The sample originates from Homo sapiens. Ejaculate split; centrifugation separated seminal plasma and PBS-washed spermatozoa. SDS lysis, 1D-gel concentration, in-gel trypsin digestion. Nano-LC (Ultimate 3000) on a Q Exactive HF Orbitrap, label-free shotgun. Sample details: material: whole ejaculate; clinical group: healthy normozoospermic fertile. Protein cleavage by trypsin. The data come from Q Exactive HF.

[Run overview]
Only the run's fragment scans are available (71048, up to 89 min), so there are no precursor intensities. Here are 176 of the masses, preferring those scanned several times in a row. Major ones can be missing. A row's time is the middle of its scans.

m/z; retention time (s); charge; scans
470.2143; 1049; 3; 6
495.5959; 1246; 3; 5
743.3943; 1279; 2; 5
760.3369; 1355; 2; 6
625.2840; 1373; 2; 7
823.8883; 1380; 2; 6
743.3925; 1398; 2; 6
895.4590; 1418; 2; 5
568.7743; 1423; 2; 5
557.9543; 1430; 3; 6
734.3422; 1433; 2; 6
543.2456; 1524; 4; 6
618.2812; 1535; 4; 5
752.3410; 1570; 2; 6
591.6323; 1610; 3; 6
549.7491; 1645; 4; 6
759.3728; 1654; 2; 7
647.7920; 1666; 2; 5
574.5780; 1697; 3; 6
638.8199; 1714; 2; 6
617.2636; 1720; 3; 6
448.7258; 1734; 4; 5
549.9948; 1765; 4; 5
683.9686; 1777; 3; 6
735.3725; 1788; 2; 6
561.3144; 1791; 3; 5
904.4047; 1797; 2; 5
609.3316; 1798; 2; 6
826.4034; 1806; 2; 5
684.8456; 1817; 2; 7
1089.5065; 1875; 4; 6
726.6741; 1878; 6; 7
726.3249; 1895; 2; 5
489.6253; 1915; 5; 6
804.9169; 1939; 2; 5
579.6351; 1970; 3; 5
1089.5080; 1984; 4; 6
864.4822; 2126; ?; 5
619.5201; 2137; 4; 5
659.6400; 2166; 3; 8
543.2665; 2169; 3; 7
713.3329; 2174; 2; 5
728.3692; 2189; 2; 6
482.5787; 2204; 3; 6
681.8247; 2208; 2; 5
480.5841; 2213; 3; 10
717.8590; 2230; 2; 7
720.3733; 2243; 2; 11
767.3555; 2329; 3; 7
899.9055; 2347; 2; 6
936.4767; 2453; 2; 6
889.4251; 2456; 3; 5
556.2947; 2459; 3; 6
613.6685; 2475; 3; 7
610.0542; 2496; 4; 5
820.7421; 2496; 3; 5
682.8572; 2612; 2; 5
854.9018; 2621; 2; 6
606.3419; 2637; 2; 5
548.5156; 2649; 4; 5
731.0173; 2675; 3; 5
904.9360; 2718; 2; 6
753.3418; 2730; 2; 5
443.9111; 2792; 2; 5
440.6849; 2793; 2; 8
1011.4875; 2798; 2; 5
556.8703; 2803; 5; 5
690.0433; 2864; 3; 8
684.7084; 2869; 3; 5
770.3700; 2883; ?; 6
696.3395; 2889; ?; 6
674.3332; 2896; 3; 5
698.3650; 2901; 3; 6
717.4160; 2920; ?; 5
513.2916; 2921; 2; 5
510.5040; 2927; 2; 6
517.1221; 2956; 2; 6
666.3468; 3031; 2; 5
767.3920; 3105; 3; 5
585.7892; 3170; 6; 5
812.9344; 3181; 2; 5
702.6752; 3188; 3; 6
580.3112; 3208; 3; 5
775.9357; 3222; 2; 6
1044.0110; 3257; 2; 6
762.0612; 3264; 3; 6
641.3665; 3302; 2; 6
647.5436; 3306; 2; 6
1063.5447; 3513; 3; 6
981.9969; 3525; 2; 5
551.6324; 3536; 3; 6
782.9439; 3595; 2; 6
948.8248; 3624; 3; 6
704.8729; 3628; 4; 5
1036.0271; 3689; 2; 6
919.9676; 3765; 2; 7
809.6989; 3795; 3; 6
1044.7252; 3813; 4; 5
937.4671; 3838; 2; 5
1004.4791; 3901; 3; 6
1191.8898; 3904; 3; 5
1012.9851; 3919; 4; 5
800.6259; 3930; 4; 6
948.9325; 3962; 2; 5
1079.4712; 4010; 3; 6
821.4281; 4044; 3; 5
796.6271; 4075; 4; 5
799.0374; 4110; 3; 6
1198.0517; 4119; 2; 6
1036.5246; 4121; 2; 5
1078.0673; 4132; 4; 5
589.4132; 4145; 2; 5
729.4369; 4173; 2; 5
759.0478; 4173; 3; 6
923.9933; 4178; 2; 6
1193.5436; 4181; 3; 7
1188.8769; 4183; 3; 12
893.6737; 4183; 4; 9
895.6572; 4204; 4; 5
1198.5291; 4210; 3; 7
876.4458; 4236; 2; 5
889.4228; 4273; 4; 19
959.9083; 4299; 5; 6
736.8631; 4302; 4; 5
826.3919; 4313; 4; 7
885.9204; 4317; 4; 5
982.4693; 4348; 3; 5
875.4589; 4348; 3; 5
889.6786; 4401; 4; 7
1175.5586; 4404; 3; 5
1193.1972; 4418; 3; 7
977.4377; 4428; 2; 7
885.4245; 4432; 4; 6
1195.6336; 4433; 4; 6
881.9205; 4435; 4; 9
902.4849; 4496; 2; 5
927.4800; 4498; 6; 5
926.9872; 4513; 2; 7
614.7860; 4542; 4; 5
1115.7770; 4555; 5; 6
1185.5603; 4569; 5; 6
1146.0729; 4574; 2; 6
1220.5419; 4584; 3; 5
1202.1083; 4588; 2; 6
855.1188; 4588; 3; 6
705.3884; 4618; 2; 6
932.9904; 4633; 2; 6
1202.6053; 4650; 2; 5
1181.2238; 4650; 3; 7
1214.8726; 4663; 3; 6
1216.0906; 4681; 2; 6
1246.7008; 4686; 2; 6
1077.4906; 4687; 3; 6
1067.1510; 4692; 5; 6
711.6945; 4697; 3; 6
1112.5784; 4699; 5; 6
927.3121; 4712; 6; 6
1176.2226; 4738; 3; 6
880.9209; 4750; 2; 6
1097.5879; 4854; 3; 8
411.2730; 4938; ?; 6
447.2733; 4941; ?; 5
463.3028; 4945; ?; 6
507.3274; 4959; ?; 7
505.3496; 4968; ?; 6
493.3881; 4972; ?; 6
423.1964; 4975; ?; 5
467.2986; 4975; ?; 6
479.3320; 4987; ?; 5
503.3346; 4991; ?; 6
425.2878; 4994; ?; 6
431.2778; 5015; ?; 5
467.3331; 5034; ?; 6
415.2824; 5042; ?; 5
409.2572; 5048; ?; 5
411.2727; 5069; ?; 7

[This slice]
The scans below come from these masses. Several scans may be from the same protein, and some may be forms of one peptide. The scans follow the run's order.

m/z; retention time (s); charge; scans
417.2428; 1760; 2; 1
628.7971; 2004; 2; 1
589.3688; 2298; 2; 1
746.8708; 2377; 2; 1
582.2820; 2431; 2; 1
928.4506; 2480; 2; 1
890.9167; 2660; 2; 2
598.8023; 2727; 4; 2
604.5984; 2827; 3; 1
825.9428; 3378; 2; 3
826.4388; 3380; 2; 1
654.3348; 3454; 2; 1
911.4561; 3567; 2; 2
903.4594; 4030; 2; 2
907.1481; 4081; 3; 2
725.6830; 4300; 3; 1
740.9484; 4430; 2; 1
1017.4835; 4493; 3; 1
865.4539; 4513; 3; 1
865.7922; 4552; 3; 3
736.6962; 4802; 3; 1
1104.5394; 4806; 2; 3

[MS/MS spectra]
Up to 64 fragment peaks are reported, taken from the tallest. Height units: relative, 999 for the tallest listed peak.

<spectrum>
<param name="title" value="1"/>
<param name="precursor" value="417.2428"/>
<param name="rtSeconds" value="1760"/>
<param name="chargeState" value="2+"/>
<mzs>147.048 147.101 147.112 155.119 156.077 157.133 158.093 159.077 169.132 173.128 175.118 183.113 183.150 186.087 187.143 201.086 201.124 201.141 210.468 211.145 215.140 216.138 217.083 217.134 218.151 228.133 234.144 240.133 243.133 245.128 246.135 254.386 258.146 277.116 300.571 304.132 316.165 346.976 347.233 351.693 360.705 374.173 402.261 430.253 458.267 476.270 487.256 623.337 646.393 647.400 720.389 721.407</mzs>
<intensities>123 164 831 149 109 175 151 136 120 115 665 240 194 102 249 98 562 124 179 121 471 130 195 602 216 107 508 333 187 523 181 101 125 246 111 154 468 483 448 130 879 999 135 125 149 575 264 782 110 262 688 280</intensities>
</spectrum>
Potential peptides:
  IPFEISK (high)
Peak identities:
| m/z | ion |
|---|---|
| 147.112 | y1 |
| 183.150 | a2 |
| 211.145 | b2 |
| 216.138 | y2-H2O |
| 234.144 | y2 |
| 347.233 | y3 |
| 351.693 | y6-H2O 2+ |
| 360.705 | y6 2+ |
| 374.173 | internal PFE |
| 458.267 | y4-H2O |
| 476.270 | y4 |
| 487.256 | b4 |
| 623.337 | y5 |
| 720.389 | y6 |

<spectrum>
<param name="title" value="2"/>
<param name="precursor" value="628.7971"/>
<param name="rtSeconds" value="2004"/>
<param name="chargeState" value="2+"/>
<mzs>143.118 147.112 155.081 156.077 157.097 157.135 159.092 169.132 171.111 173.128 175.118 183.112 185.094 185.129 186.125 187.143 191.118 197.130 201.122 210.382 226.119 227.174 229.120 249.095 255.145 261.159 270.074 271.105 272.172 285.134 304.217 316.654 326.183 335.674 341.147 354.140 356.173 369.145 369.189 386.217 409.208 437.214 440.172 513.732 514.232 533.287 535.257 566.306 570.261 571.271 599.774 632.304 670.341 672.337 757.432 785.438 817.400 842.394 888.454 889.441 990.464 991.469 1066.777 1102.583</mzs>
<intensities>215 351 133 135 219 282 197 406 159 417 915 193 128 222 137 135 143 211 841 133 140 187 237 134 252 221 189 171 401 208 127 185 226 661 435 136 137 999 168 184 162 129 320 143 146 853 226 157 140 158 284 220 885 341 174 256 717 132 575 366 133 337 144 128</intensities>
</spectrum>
Potential peptides:
  GN[Ammonia-loss]DVAFHFNPR (medium)
Peak identities:
| m/z | ion |
|---|---|
| 143.118 | internal VA-CO |
| 171.111 | internal VA |
| 175.118 | y1 |
| 255.145 | y2-NH3 |
| 270.074 | b3 |
| 272.172 | y2 |
| 285.134 | internal FH |
| 335.674 | y5 2+ |
| 341.147 | a4 |
| 354.140 | b7-NH3 2+ |
| 356.173 | internal AFH |
| 369.145 | b4 |
| 369.189 | y3-NH3 |
| 386.217 | y3 |
| 409.208 | y6 2+ |
| 440.172 | b5 |
| 533.287 | y4 |
| 670.341 | y5 |
| 817.400 | y6 |
| 888.454 | y7 |

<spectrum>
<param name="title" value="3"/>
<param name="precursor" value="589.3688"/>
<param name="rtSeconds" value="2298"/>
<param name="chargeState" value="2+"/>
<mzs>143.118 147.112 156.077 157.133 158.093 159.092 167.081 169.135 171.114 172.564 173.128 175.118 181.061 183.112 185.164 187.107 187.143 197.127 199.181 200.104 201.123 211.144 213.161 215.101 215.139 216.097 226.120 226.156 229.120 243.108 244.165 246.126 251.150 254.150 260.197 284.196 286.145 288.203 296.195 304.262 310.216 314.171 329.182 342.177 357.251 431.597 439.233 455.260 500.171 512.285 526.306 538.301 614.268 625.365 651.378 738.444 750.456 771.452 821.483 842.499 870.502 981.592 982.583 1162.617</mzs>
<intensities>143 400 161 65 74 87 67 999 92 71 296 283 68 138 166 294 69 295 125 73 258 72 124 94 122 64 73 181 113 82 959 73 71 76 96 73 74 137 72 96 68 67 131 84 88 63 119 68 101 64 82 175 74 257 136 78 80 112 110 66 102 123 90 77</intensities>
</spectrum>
Potential peptides:
  PVGGQVIVAIPK (high)
Peak identities:
| m/z | ion |
|---|---|
| 143.118 | internal VA-CO |
| 147.112 | y1 |
| 169.135 | a2 |
| 171.114 | internal VA |
| 185.164 | internal VI-CO |
| 197.127 | b2 |
| 211.144 | internal IP |
| 213.161 | internal VI |
| 226.156 | a3 |
| 243.108 | internal GGQ |
| 244.165 | y2 |
| 254.150 | b3 |
| 284.196 | internal IVA |
| 342.177 | internal VGGQ |
| 357.251 | y3 |
| 439.233 | b5 |
| 538.301 | b6 |
| 651.378 | b7 |
| 750.456 | b8 |
| 821.483 | b9 |
| 981.592 | y10 |

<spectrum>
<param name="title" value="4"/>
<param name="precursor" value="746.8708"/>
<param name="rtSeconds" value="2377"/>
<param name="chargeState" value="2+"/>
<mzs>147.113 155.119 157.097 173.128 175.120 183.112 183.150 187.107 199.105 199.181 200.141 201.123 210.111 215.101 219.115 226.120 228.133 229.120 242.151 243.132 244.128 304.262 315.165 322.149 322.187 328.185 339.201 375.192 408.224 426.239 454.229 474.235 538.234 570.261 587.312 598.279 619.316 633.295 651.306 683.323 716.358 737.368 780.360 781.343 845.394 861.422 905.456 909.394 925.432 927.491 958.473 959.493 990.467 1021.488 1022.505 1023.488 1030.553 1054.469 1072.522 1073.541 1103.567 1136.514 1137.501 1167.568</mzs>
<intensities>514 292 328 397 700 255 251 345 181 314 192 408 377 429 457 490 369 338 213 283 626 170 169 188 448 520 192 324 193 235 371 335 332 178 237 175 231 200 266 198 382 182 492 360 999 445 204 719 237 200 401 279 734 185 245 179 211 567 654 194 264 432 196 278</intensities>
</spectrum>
Potential peptides:
  VGSLNLEELSEM[Oxidation]R (high)
Peak identities:
| m/z | ion |
|---|---|
| 157.097 | b2 |
| 175.120 | y1 |
| 226.120 | b3-H2O |
| 244.128 | b3 |
| 315.165 | internal SLN |
| 322.149 | y2 |
| 339.201 | b4-H2O |
| 454.229 | b5-NH3 |
| 538.234 | y4 |
| 587.312 | y5-CH4SO |
| 633.295 | y5-H2O |
| 651.306 | y5 |
| 716.358 | y6-CH4SO |
| 780.360 | y6 |
| 845.394 | y7-CH4SO |
| 909.394 | y7 |
| 1072.522 | y9-CH4SO |
| 1136.514 | y9 |

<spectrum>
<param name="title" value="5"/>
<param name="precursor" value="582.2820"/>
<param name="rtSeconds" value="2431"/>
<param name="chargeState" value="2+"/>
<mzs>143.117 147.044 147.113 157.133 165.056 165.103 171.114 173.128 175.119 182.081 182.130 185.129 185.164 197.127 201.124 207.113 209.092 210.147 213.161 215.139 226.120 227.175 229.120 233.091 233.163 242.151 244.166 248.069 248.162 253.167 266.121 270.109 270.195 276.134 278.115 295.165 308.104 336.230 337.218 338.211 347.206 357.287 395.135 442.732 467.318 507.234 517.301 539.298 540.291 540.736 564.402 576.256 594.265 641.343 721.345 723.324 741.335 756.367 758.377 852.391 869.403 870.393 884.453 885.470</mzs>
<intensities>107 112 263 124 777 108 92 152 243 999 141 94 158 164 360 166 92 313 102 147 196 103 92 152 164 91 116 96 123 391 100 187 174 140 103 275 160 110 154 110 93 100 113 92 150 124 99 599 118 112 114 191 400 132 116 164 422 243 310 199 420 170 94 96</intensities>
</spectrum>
Potential peptides: not identified

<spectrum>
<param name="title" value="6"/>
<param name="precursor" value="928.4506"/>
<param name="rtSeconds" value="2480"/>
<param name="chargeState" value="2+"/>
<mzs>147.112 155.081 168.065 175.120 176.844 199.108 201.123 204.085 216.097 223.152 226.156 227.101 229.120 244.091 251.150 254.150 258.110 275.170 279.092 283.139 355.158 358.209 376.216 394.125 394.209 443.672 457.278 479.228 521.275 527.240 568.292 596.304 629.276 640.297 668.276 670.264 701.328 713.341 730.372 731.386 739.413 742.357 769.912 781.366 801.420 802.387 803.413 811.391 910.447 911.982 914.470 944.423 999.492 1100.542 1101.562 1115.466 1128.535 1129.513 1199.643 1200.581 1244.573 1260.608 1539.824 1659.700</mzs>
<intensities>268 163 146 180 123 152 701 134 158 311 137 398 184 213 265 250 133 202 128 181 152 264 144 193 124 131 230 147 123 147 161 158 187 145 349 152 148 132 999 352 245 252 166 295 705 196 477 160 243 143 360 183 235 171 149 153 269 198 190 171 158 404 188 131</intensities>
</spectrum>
Potential peptides:
  VGEGPGVC[Carbamidomethyl]WLAPEQTAGK (medium)
Peak identities:
| m/z | ion |
|---|---|
| 147.112 | y1 |
| 244.091 | internal GEG |
| 254.150 | internal PGV |
| 275.170 | y3 |
| 358.209 | y4-H2O |
| 376.216 | y4 |
| 479.228 | b6-H2O |
| 596.304 | b7 |
| 713.341 | y7-NH3 |
| 730.372 | y7 |
| 801.420 | y8 |
| 1260.608 | y11 |

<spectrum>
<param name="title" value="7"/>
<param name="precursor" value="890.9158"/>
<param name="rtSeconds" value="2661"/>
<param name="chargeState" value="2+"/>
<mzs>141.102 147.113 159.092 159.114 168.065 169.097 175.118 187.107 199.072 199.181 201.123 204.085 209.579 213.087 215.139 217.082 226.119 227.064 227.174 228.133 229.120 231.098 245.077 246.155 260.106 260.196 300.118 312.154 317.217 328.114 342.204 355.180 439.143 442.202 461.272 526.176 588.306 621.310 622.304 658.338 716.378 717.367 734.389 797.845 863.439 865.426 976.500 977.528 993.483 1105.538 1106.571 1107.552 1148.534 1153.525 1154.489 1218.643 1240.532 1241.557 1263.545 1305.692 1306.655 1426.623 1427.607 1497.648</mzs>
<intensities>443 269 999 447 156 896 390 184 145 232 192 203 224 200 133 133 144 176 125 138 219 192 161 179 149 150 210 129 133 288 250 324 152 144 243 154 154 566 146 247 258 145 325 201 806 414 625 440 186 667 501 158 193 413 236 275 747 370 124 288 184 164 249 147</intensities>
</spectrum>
Potential peptides:
  SVPAWSC[Carbamidomethyl]QMIC[Carbamidomethyl]GSGLK (high)
Peak identities:
| m/z | ion |
|---|---|
| 147.113 | y1 |
| 159.092 | imm(W) |
| 159.114 | a2 |
| 169.097 | b2-H2O |
| 187.107 | b2 |
| 260.196 | y2 |
| 317.217 | y3 |
| 461.272 | y5 |
| 716.378 | y7-H2O |
| 734.389 | y7 |
| 865.426 | y8 |
| 993.483 | y9 |
| 1153.525 | y10 |
| 1426.623 | y12 |

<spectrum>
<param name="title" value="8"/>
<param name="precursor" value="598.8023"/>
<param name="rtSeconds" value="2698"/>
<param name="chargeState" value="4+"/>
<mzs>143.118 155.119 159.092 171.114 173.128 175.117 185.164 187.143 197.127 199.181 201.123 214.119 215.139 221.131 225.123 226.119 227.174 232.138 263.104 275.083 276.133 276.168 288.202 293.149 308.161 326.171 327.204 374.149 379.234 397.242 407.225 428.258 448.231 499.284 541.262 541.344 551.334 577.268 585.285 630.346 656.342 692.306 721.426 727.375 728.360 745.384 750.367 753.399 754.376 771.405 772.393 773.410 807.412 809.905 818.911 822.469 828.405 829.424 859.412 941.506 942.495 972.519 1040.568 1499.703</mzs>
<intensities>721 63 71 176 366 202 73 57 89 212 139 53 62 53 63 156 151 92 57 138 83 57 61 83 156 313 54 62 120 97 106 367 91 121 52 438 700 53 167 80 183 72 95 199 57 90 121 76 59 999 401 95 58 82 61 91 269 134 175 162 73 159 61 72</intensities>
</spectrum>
Potential peptides:
  ITC[Carbamidomethyl]GGIYIGGC[Carbamidomethyl]WILTAAHC[Carbamidomethyl]LR (fairly high)
Peak identities:
| m/z | ion |
|---|---|
| 159.092 | imm(W) |
| 175.117 | y1 |
| 187.143 | a2 |
| 197.127 | b2-H2O |
| 215.139 | b2 |
| 288.202 | y2 |
| 293.149 | y4 2+ |
| 448.231 | y3 |
| 585.285 | y4 |
| 656.342 | y5 |
| 727.375 | y6 |
| 828.405 | y7 |
| 941.506 | y8 |

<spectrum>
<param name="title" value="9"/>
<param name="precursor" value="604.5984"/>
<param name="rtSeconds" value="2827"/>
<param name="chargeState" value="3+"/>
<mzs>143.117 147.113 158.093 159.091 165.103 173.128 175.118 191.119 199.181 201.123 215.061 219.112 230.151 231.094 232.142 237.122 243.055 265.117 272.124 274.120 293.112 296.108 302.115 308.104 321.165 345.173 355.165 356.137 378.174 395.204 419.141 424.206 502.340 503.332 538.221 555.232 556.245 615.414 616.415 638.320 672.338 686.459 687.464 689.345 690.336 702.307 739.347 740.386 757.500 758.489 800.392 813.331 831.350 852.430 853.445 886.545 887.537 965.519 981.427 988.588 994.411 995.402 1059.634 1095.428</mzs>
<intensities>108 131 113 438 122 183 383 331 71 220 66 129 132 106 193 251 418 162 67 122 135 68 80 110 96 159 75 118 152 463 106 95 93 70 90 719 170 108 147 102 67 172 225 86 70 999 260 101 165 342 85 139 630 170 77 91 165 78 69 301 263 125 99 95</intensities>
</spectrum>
Potential peptides:
  TKDWWTYEFC[Carbamidomethyl]YGR (high)
Peak identities:
| m/z | ion |
|---|---|
| 158.093 | y1-NH3 |
| 159.091 | imm(W) |
| 175.118 | y1 |
| 230.151 | b2 |
| 232.142 | y2 |
| 237.122 | internal TY-CO |
| 265.117 | internal TY |
| 274.120 | internal DW-CO |
| 293.112 | internal YE |
| 302.115 | internal DW |
| 345.173 | b3 |
| 378.174 | y3-NH3 |
| 395.204 | y3 |
| 555.232 | y4 |
| 702.307 | y5 |
| 813.331 | y6-H2O |
| 831.350 | y6 |
| 981.427 | b7 |
| 994.411 | y7 |

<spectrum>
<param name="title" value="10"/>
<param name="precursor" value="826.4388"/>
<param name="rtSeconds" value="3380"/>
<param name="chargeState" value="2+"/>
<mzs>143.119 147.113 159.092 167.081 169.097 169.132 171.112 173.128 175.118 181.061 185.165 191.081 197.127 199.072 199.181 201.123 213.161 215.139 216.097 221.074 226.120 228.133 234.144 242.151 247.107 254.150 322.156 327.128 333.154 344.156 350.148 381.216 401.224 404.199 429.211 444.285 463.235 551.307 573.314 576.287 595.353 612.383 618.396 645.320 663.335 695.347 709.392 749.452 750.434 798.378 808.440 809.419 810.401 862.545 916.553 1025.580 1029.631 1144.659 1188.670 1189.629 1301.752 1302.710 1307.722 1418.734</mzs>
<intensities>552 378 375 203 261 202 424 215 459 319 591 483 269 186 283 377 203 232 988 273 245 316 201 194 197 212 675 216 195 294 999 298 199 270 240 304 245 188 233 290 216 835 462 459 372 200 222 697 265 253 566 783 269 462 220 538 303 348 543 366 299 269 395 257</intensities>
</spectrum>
Potential peptides: unidentified

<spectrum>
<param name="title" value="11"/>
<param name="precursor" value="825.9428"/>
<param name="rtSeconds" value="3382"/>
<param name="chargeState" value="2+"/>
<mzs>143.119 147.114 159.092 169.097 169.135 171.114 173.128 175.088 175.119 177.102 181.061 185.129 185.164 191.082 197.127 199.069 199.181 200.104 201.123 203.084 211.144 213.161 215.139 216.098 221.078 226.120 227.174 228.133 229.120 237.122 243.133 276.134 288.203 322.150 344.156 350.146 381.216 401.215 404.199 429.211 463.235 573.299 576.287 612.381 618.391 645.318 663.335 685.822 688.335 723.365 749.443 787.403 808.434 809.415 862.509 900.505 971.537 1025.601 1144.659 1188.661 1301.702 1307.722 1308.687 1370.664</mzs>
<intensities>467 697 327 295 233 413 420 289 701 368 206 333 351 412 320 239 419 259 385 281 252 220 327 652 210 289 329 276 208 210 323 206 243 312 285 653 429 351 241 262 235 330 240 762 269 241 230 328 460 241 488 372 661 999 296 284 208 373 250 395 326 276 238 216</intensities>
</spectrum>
Potential peptides:
  YWLYYLHPVLQR (high)
Peak identities:
| m/z | ion |
|---|---|
| 159.092 | imm(W) |
| 175.119 | y1 |
| 322.150 | a2 |
| 350.146 | b2 |
| 463.235 | b3 |
| 612.381 | y5 |
| 749.443 | y6 |
| 862.509 | y7 |
| 1025.601 | y8 |
| 1188.661 | y9 |

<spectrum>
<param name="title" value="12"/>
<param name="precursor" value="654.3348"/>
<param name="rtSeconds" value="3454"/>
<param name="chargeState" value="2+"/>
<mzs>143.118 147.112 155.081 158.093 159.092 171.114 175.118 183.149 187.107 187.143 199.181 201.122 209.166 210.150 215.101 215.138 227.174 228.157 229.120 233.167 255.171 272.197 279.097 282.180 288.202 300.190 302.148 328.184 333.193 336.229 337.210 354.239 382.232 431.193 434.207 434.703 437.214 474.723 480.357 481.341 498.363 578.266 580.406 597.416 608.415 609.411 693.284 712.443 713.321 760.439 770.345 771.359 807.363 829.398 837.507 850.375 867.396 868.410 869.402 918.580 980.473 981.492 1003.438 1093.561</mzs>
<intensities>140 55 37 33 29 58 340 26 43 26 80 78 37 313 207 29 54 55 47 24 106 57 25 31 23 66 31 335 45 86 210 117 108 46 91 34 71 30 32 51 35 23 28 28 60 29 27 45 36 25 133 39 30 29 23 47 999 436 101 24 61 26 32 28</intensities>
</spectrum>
Potential peptides:
  VDIIPGFEFDR (high)
Peak identities:
| m/z | ion |
|---|---|
| 155.081 | internal PG |
| 158.093 | y1-NH3 |
| 175.118 | y1 |
| 187.107 | a2 |
| 199.181 | internal II-CO |
| 215.101 | b2 |
| 227.174 | internal II |
| 300.190 | a3 |
| 302.148 | internal PGF |
| 328.184 | b3 |
| 431.193 | internal PGFE |
| 434.207 | y7 2+ |
| 437.214 | y3 |
| 693.284 | internal PGFEFD |
| 713.321 | y5 |
| 770.345 | y6 |
| 850.375 | y7-NH3 |
| 867.396 | y7 |
| 980.473 | y8 |
| 1093.561 | y9 |

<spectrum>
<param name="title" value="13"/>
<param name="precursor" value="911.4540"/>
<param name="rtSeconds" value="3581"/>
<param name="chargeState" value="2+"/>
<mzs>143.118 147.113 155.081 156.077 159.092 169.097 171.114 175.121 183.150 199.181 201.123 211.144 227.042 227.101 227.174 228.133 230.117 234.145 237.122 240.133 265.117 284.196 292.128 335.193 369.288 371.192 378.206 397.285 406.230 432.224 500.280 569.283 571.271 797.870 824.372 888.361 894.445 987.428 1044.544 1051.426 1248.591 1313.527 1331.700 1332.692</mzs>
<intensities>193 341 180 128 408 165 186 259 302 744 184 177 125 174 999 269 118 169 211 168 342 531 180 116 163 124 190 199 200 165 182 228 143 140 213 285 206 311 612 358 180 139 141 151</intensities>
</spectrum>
Potential peptides:
  ILLGLNFYGM[Oxidation]DYATSK (high)
Peak identities:
| m/z | ion |
|---|---|
| 147.113 | y1 |
| 199.181 | a2 |
| 227.174 | b2 |
| 234.145 | y2 |
| 284.196 | internal LLG |
| 335.193 | y3 |
| 369.288 | a4 |
| 397.285 | b4 |
| 406.230 | y4 |
| 432.224 | internal GLNF |
| 569.283 | y5 |
| 824.372 | y8-CH4SO |
| 888.361 | y8 |
| 1051.426 | y9 |

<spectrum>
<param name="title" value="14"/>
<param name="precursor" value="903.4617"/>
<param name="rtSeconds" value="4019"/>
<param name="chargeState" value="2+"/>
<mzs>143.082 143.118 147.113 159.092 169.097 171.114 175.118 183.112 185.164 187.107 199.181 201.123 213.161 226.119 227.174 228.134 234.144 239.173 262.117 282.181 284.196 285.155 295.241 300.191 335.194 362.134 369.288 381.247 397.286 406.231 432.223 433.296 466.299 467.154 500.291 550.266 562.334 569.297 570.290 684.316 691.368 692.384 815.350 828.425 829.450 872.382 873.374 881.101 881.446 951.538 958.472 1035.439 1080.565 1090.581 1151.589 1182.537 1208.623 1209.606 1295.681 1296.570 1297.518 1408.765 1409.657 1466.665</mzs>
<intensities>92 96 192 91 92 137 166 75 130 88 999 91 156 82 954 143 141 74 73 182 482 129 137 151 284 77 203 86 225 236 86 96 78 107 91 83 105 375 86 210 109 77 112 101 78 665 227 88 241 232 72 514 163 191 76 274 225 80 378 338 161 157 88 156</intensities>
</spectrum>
Against scan 13, the neutral mass is about 15.98 Da lighter. The peaks in common include that scan's b2, b4, y1, y2, y3, y4 and y5. Moved by the same mass: that scan's y8 to 872.382, y9 to 1035.439.
Potential peptides:
  ILLGLNFYGMDYATSK (high)
Peak identities:
| m/z | ion |
|---|---|
| 143.118 | internal LG-CO |
| 147.113 | y1 |
| 171.114 | internal LG |
| 199.181 | a2 |
| 227.174 | b2 |
| 228.134 | internal LN |
| 234.144 | y2 |
| 262.117 | internal NF |
| 284.196 | internal LLG |
| 285.155 | internal GLN |
| 335.194 | y3 |
| 369.288 | a4 |
| 397.286 | b4 |
| 406.231 | y4 |
| 432.223 | internal GLNF |
| 569.297 | y5 |
| 684.316 | y6 |
| 815.350 | y7 |
| 872.382 | y8 |
| 1035.439 | y9 |
| 1182.537 | y10 |
| 1296.570 | y11 |
| 1409.657 | y12 |
| 1466.665 | y13 |

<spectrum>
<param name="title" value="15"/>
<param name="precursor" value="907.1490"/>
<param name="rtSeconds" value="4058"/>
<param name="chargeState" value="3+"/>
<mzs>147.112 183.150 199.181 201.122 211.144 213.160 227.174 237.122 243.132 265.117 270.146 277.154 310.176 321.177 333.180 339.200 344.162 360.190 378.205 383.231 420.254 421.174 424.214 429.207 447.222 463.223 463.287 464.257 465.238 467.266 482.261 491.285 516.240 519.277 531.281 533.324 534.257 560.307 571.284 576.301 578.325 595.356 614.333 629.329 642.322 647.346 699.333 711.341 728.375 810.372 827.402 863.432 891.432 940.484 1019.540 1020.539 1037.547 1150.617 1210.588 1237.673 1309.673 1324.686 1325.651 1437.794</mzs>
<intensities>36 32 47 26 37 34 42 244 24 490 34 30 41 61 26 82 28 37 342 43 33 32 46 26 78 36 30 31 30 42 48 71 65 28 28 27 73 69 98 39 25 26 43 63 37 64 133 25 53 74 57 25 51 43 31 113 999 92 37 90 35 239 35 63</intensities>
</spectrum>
Potential peptides:
  YGIEILPLPVM[Oxidation]GGQSQSSDVVIVSSK (medium)
Peak identities:
| m/z | ion |
|---|---|
| 147.112 | y1 |
| 321.177 | y3 |
| 463.223 | b4 |
| 467.266 | y9 2+ |
| 533.324 | y5 |
| 576.301 | b5 |
| 1020.539 | y10 |

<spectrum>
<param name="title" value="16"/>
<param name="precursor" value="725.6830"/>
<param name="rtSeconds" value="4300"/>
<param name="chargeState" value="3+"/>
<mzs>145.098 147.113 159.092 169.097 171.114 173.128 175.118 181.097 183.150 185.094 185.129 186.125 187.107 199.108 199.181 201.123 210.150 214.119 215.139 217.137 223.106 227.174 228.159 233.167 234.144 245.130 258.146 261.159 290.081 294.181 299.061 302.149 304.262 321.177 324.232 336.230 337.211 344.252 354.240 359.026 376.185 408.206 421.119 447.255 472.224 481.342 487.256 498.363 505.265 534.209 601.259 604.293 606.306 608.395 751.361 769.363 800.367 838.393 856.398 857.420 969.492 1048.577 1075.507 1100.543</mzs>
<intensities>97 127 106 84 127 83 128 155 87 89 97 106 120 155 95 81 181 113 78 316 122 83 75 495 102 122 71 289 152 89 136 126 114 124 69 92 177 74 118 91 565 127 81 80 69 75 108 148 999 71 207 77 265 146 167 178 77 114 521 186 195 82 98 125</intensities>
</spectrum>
Potential peptides:
  FIDVPTLC[Carbamidomethyl]EMLSYTPSSSK (high)
Peak identities:
| m/z | ion |
|---|---|
| 147.113 | y1 |
| 171.114 | internal PT-CO |
| 173.128 | internal LS-CO |
| 181.097 | internal PT-H2O |
| 185.094 | internal PS |
| 199.108 | internal PT |
| 201.123 | internal LS |
| 215.139 | internal TL |
| 217.137 | internal ML-CO |
| 233.167 | a2 |
| 234.144 | y2 |
| 245.130 | internal ML |
| 261.159 | b2 |
| 290.081 | internal C[Carbamidomethyl]E |
| 321.177 | y3 |
| 376.185 | b3 |
| 408.206 | y4 |
| 421.119 | internal C[Carbamidomethyl]EM |
| 472.224 | internal PTLC[Carbamidomethyl] |
| 487.256 | y5-H2O |
| 505.265 | y5 |
| 606.306 | y6 |
| 751.361 | y7-H2O |
| 769.363 | y7 |
| 838.393 | y8-H2O |
| 856.398 | y8 |
| 969.492 | y9 |
| 1075.507 | b9 |
| 1100.543 | y10 |

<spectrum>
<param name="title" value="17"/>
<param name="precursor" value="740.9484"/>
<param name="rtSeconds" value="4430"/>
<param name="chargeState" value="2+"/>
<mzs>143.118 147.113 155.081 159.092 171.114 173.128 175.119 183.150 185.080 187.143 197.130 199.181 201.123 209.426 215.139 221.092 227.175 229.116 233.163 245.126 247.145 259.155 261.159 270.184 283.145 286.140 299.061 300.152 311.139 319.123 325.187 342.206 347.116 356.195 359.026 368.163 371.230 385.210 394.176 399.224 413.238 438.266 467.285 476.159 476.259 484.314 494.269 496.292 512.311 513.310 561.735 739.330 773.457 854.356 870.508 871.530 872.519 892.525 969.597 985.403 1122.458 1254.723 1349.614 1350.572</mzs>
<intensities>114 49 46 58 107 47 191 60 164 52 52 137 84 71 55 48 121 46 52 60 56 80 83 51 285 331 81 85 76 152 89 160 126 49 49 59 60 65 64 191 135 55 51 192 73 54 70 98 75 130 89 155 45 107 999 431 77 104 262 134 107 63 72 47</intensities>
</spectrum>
Potential peptides:
  LLDAVVPFLPLQR (high)
Peak identities:
| m/z | ion |
|---|---|
| 175.119 | y1 |
| 199.181 | a2 |
| 227.175 | b2 |
| 286.140 | internal DAV |
| 342.206 | b3 |
| 385.210 | internal DAVV |
| 399.224 | internal LDAV |
| 413.238 | b4 |
| 484.314 | a5 |
| 496.292 | y4-NH3 |
| 512.311 | b5 |
| 513.310 | y4 |
| 773.457 | y6 |
| 870.508 | y7 |
| 969.597 | y8 |
| 1254.723 | y11 |
Further peaks fit a co-eluting peptide: FYGLDLYGGLHMDFWC[Carbamidomethyl]AR [z=3] - b2 311.139, y5 739.330, y6 854.356, y7 985.403, y8 1122.458

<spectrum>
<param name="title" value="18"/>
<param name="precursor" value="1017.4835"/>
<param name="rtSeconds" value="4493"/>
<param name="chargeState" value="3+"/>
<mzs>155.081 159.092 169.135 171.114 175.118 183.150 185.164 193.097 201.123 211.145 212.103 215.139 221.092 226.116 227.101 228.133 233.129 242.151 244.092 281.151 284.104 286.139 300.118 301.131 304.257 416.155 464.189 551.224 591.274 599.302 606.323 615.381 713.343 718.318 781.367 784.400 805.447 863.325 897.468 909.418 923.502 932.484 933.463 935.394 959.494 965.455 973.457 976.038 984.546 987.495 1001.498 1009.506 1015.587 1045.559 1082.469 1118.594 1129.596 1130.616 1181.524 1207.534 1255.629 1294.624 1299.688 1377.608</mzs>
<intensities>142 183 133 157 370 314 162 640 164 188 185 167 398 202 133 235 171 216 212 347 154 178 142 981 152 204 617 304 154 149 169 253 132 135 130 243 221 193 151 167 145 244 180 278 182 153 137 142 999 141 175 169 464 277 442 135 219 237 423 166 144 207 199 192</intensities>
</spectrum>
Potential peptides:
  YHYSPTEGFVLVTC[Carbamidomethyl]DDLRPDSFLGYV (fairly high)
Peak identities:
| m/z | ion |
|---|---|
| 281.151 | y2 |
| 286.139 | internal SPT |
| 300.118 | internal PDS |
| 301.131 | b2 |
| 464.189 | b3 |
| 551.224 | b4 |
| 591.274 | b10 2+ |
| 935.394 | b8 |
| 1082.469 | b9 |
| 1181.524 | b10 |
| 1294.624 | b11 |

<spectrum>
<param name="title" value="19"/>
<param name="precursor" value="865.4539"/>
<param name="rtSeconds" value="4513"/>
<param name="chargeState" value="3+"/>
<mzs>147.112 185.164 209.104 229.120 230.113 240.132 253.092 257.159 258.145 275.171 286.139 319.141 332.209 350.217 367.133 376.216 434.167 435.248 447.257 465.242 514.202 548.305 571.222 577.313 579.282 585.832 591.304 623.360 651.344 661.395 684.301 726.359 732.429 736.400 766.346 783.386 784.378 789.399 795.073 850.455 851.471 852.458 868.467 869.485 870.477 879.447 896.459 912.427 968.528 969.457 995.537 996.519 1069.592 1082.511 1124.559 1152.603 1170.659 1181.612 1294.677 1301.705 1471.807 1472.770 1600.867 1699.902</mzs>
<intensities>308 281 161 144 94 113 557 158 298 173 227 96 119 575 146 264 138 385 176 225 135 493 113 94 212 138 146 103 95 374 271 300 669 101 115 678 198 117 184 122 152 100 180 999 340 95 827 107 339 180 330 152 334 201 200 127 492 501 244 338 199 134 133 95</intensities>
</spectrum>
Potential peptides: unidentified

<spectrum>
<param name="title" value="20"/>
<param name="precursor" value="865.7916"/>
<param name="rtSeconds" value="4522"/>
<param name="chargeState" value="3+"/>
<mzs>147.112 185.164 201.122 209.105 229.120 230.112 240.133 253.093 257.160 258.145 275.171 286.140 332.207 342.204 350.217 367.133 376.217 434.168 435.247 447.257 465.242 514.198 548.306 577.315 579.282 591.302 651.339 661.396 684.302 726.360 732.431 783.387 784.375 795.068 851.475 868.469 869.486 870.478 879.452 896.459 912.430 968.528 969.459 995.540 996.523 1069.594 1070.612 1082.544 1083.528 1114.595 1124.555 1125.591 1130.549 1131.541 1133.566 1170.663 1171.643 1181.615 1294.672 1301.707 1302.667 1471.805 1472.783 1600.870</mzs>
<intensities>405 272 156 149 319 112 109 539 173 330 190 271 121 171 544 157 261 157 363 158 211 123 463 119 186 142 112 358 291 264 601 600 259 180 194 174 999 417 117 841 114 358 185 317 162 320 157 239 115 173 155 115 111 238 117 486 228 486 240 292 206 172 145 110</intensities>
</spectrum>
Potential peptides:
  VIHDNFGIVEGLMTTVHAITATQK (high)
Peak identities:
| m/z | ion |
|---|---|
| 147.112 | y1 |
| 185.164 | a2 |
| 201.122 | internal TV |
| 209.105 | internal HA |
| 229.120 | internal VE |
| 230.112 | internal TQ |
| 253.093 | internal HD |
| 257.160 | y2-H2O |
| 258.145 | y2-NH3 |
| 275.171 | y2 |
| 286.140 | internal VEG |
| 332.207 | b3-H2O |
| 342.204 | internal IVE |
| 350.217 | b3 |
| 376.217 | y3 |
| 434.168 | internal DNFG |
| 435.247 | y8 2+ |
| 447.257 | y4 |
| 465.242 | b4 |
| 548.306 | y5 |
| 577.315 | y11-NH3 2+ |
| 579.282 | b5 |
| 591.302 | b11 2+ |
| 651.339 | y12 2+ |
| 661.396 | y6 |
| 726.360 | b6 |
| 732.431 | y7 |
| 783.387 | b7 |
| 851.475 | y8-H2O |
| 868.469 | a8 |
| 869.486 | y8 |
| 879.452 | b8-NH3 |
| 896.459 | b8 |
| 995.540 | b9 |
| 1069.594 | y10 |
| 1124.555 | b10 |
| 1170.663 | y11 |
| 1181.615 | b11 |
| 1294.672 | b12 |
| 1301.707 | y12 |
| 1471.805 | y14 |

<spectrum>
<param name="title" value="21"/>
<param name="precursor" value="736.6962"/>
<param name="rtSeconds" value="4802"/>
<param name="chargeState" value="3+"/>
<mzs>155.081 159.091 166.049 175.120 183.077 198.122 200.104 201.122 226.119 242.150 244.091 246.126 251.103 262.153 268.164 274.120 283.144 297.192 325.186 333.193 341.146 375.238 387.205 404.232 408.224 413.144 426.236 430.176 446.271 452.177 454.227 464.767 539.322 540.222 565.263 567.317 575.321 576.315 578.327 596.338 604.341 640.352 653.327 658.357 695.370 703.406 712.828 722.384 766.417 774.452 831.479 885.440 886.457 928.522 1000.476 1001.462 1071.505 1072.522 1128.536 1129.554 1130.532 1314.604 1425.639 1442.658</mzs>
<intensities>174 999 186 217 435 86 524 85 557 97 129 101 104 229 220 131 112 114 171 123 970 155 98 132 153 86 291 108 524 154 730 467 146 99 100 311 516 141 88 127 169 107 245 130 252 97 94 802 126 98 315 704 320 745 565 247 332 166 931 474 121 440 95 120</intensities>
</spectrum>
Potential peptides:
  AQPQDLIQWGADYFEALSR (high)
Peak identities:
| m/z | ion |
|---|---|
| 159.091 | imm(W) |
| 175.120 | y1 |
| 183.077 | b2-NH3 |
| 198.122 | internal QP-CO |
| 200.104 | b2 |
| 201.122 | internal LS |
| 226.119 | internal QP |
| 242.150 | internal IQ |
| 244.091 | internal QD |
| 262.153 | y2 |
| 341.146 | internal PQD |
| 375.238 | y3 |
| 430.176 | internal WGAD |
| 446.271 | y4 |
| 567.317 | internal PQDLI |
| 575.321 | y5 |
| 653.327 | b6 |
| 695.370 | internal PQDLIQ |
| 712.828 | y12-H2O 2+ |
| 722.384 | y6 |
| 766.417 | b7 |
| 885.440 | y7 |
| 1000.476 | y8 |
| 1071.505 | y9 |
| 1128.536 | y10 |
| 1314.604 | y11 |
| 1425.639 | y12-NH3 |
| 1442.658 | y12 |

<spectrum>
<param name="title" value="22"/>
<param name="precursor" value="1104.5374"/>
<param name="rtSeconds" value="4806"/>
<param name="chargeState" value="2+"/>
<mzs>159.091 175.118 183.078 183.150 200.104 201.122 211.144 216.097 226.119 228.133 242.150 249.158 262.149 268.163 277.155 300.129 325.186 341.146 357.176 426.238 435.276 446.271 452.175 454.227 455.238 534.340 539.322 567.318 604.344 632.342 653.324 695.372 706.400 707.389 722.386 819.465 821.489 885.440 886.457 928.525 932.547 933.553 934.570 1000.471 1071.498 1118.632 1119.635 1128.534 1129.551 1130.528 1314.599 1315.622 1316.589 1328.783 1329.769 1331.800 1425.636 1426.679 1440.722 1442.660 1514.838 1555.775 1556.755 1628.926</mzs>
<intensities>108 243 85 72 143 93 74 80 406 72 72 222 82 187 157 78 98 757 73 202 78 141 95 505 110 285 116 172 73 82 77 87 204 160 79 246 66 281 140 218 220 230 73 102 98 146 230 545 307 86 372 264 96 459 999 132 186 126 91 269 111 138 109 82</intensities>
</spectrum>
Same neutral mass as scan 21, at another charge and at about the same time. The peaks in common include scan 21's y4, y6, y7, y8, y9, y10, y11 and y12.
Potential peptides:
  AQPQDLIQWGADYFEALSR (high)
Peak identities:
| m/z | ion |
|---|---|
| 159.091 | imm(W) |
| 175.118 | y1 |
| 183.078 | b2-NH3 |
| 200.104 | b2 |
| 262.149 | y2 |
| 341.146 | internal PQD |
| 357.176 | internal QDL |
| 446.271 | y4 |
| 454.227 | internal PQDL |
| 653.324 | b6 |
| 695.372 | internal PQDLIQ |
| 722.386 | y6 |
| 885.440 | y7 |
| 1000.471 | y8 |
| 1071.498 | y9 |
| 1128.534 | y10 |
| 1314.599 | y11 |
| 1425.636 | y12-NH3 |
| 1442.660 | y12 |
| 1555.775 | y13 |

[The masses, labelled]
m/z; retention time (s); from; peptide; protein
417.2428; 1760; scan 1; IPFEISK; MANBA
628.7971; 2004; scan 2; GN[Ammonia-loss]DVAFHFNPR (uncertain); LGALS3, if the peptide is right
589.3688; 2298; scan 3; PVGGQVIVAIPK; MANBA
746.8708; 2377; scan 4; VGSLNLEELSEM[Oxidation]R; OS9
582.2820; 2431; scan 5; unknown; -
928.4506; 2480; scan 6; VGEGPGVC[Carbamidomethyl]WLAPEQTAGK (uncertain); RNPEP, if the peptide is right
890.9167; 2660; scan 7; SVPAWSC[Carbamidomethyl]QMIC[Carbamidomethyl]GSGLK; ACAT2
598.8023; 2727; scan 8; ITC[Carbamidomethyl]GGIYIGGC[Carbamidomethyl]WILTAAHC[Carbamidomethyl]LR; CFI
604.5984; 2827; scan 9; TKDWWTYEFC[Carbamidomethyl]YGR; OS9
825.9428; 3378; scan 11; YWLYYLHPVLQR; B4GALT1
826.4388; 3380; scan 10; unknown; -
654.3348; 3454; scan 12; VDIIPGFEFDR; RNPEP
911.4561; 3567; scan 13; ILLGLNFYGM[Oxidation]DYATSK; CHID1
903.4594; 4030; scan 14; ILLGLNFYGMDYATSK; CHID1
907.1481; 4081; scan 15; YGIEILPLPVM[Oxidation]GGQSQSSDVVIVSSK (uncertain); OS9, if the peptide is right
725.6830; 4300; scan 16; FIDVPTLC[Carbamidomethyl]EMLSYTPSSSK; MPI
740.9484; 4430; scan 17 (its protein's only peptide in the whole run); LLDAVVPFLPLQR; TOR2A (rests on one peptide)
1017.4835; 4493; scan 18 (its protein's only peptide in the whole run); YHYSPTEGFVLVTC[Carbamidomethyl]DDLRPDSFLGYV; RNASE12 (rests on one peptide)
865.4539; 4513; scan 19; unknown; -
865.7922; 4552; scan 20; VIHDNFGIVEGLMTTVHAITATQK; GAPDH
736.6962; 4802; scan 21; AQPQDLIQWGADYFEALSR; ROPN1B
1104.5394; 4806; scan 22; AQPQDLIQWGADYFEALSR; ROPN1B

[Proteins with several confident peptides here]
- Scans 1 and 3: 2 peptides of Beta-mannosidase (MANBA, O00462). These scans cover residues 86-92 and 246-257 of its 879 residues.
- Scans 4 and 9: 2 peptides of Protein OS-9 (OS9, Q13438). These scans cover residues 28-40 and 114-126 of its 667 residues. Scan 15 may belong here too.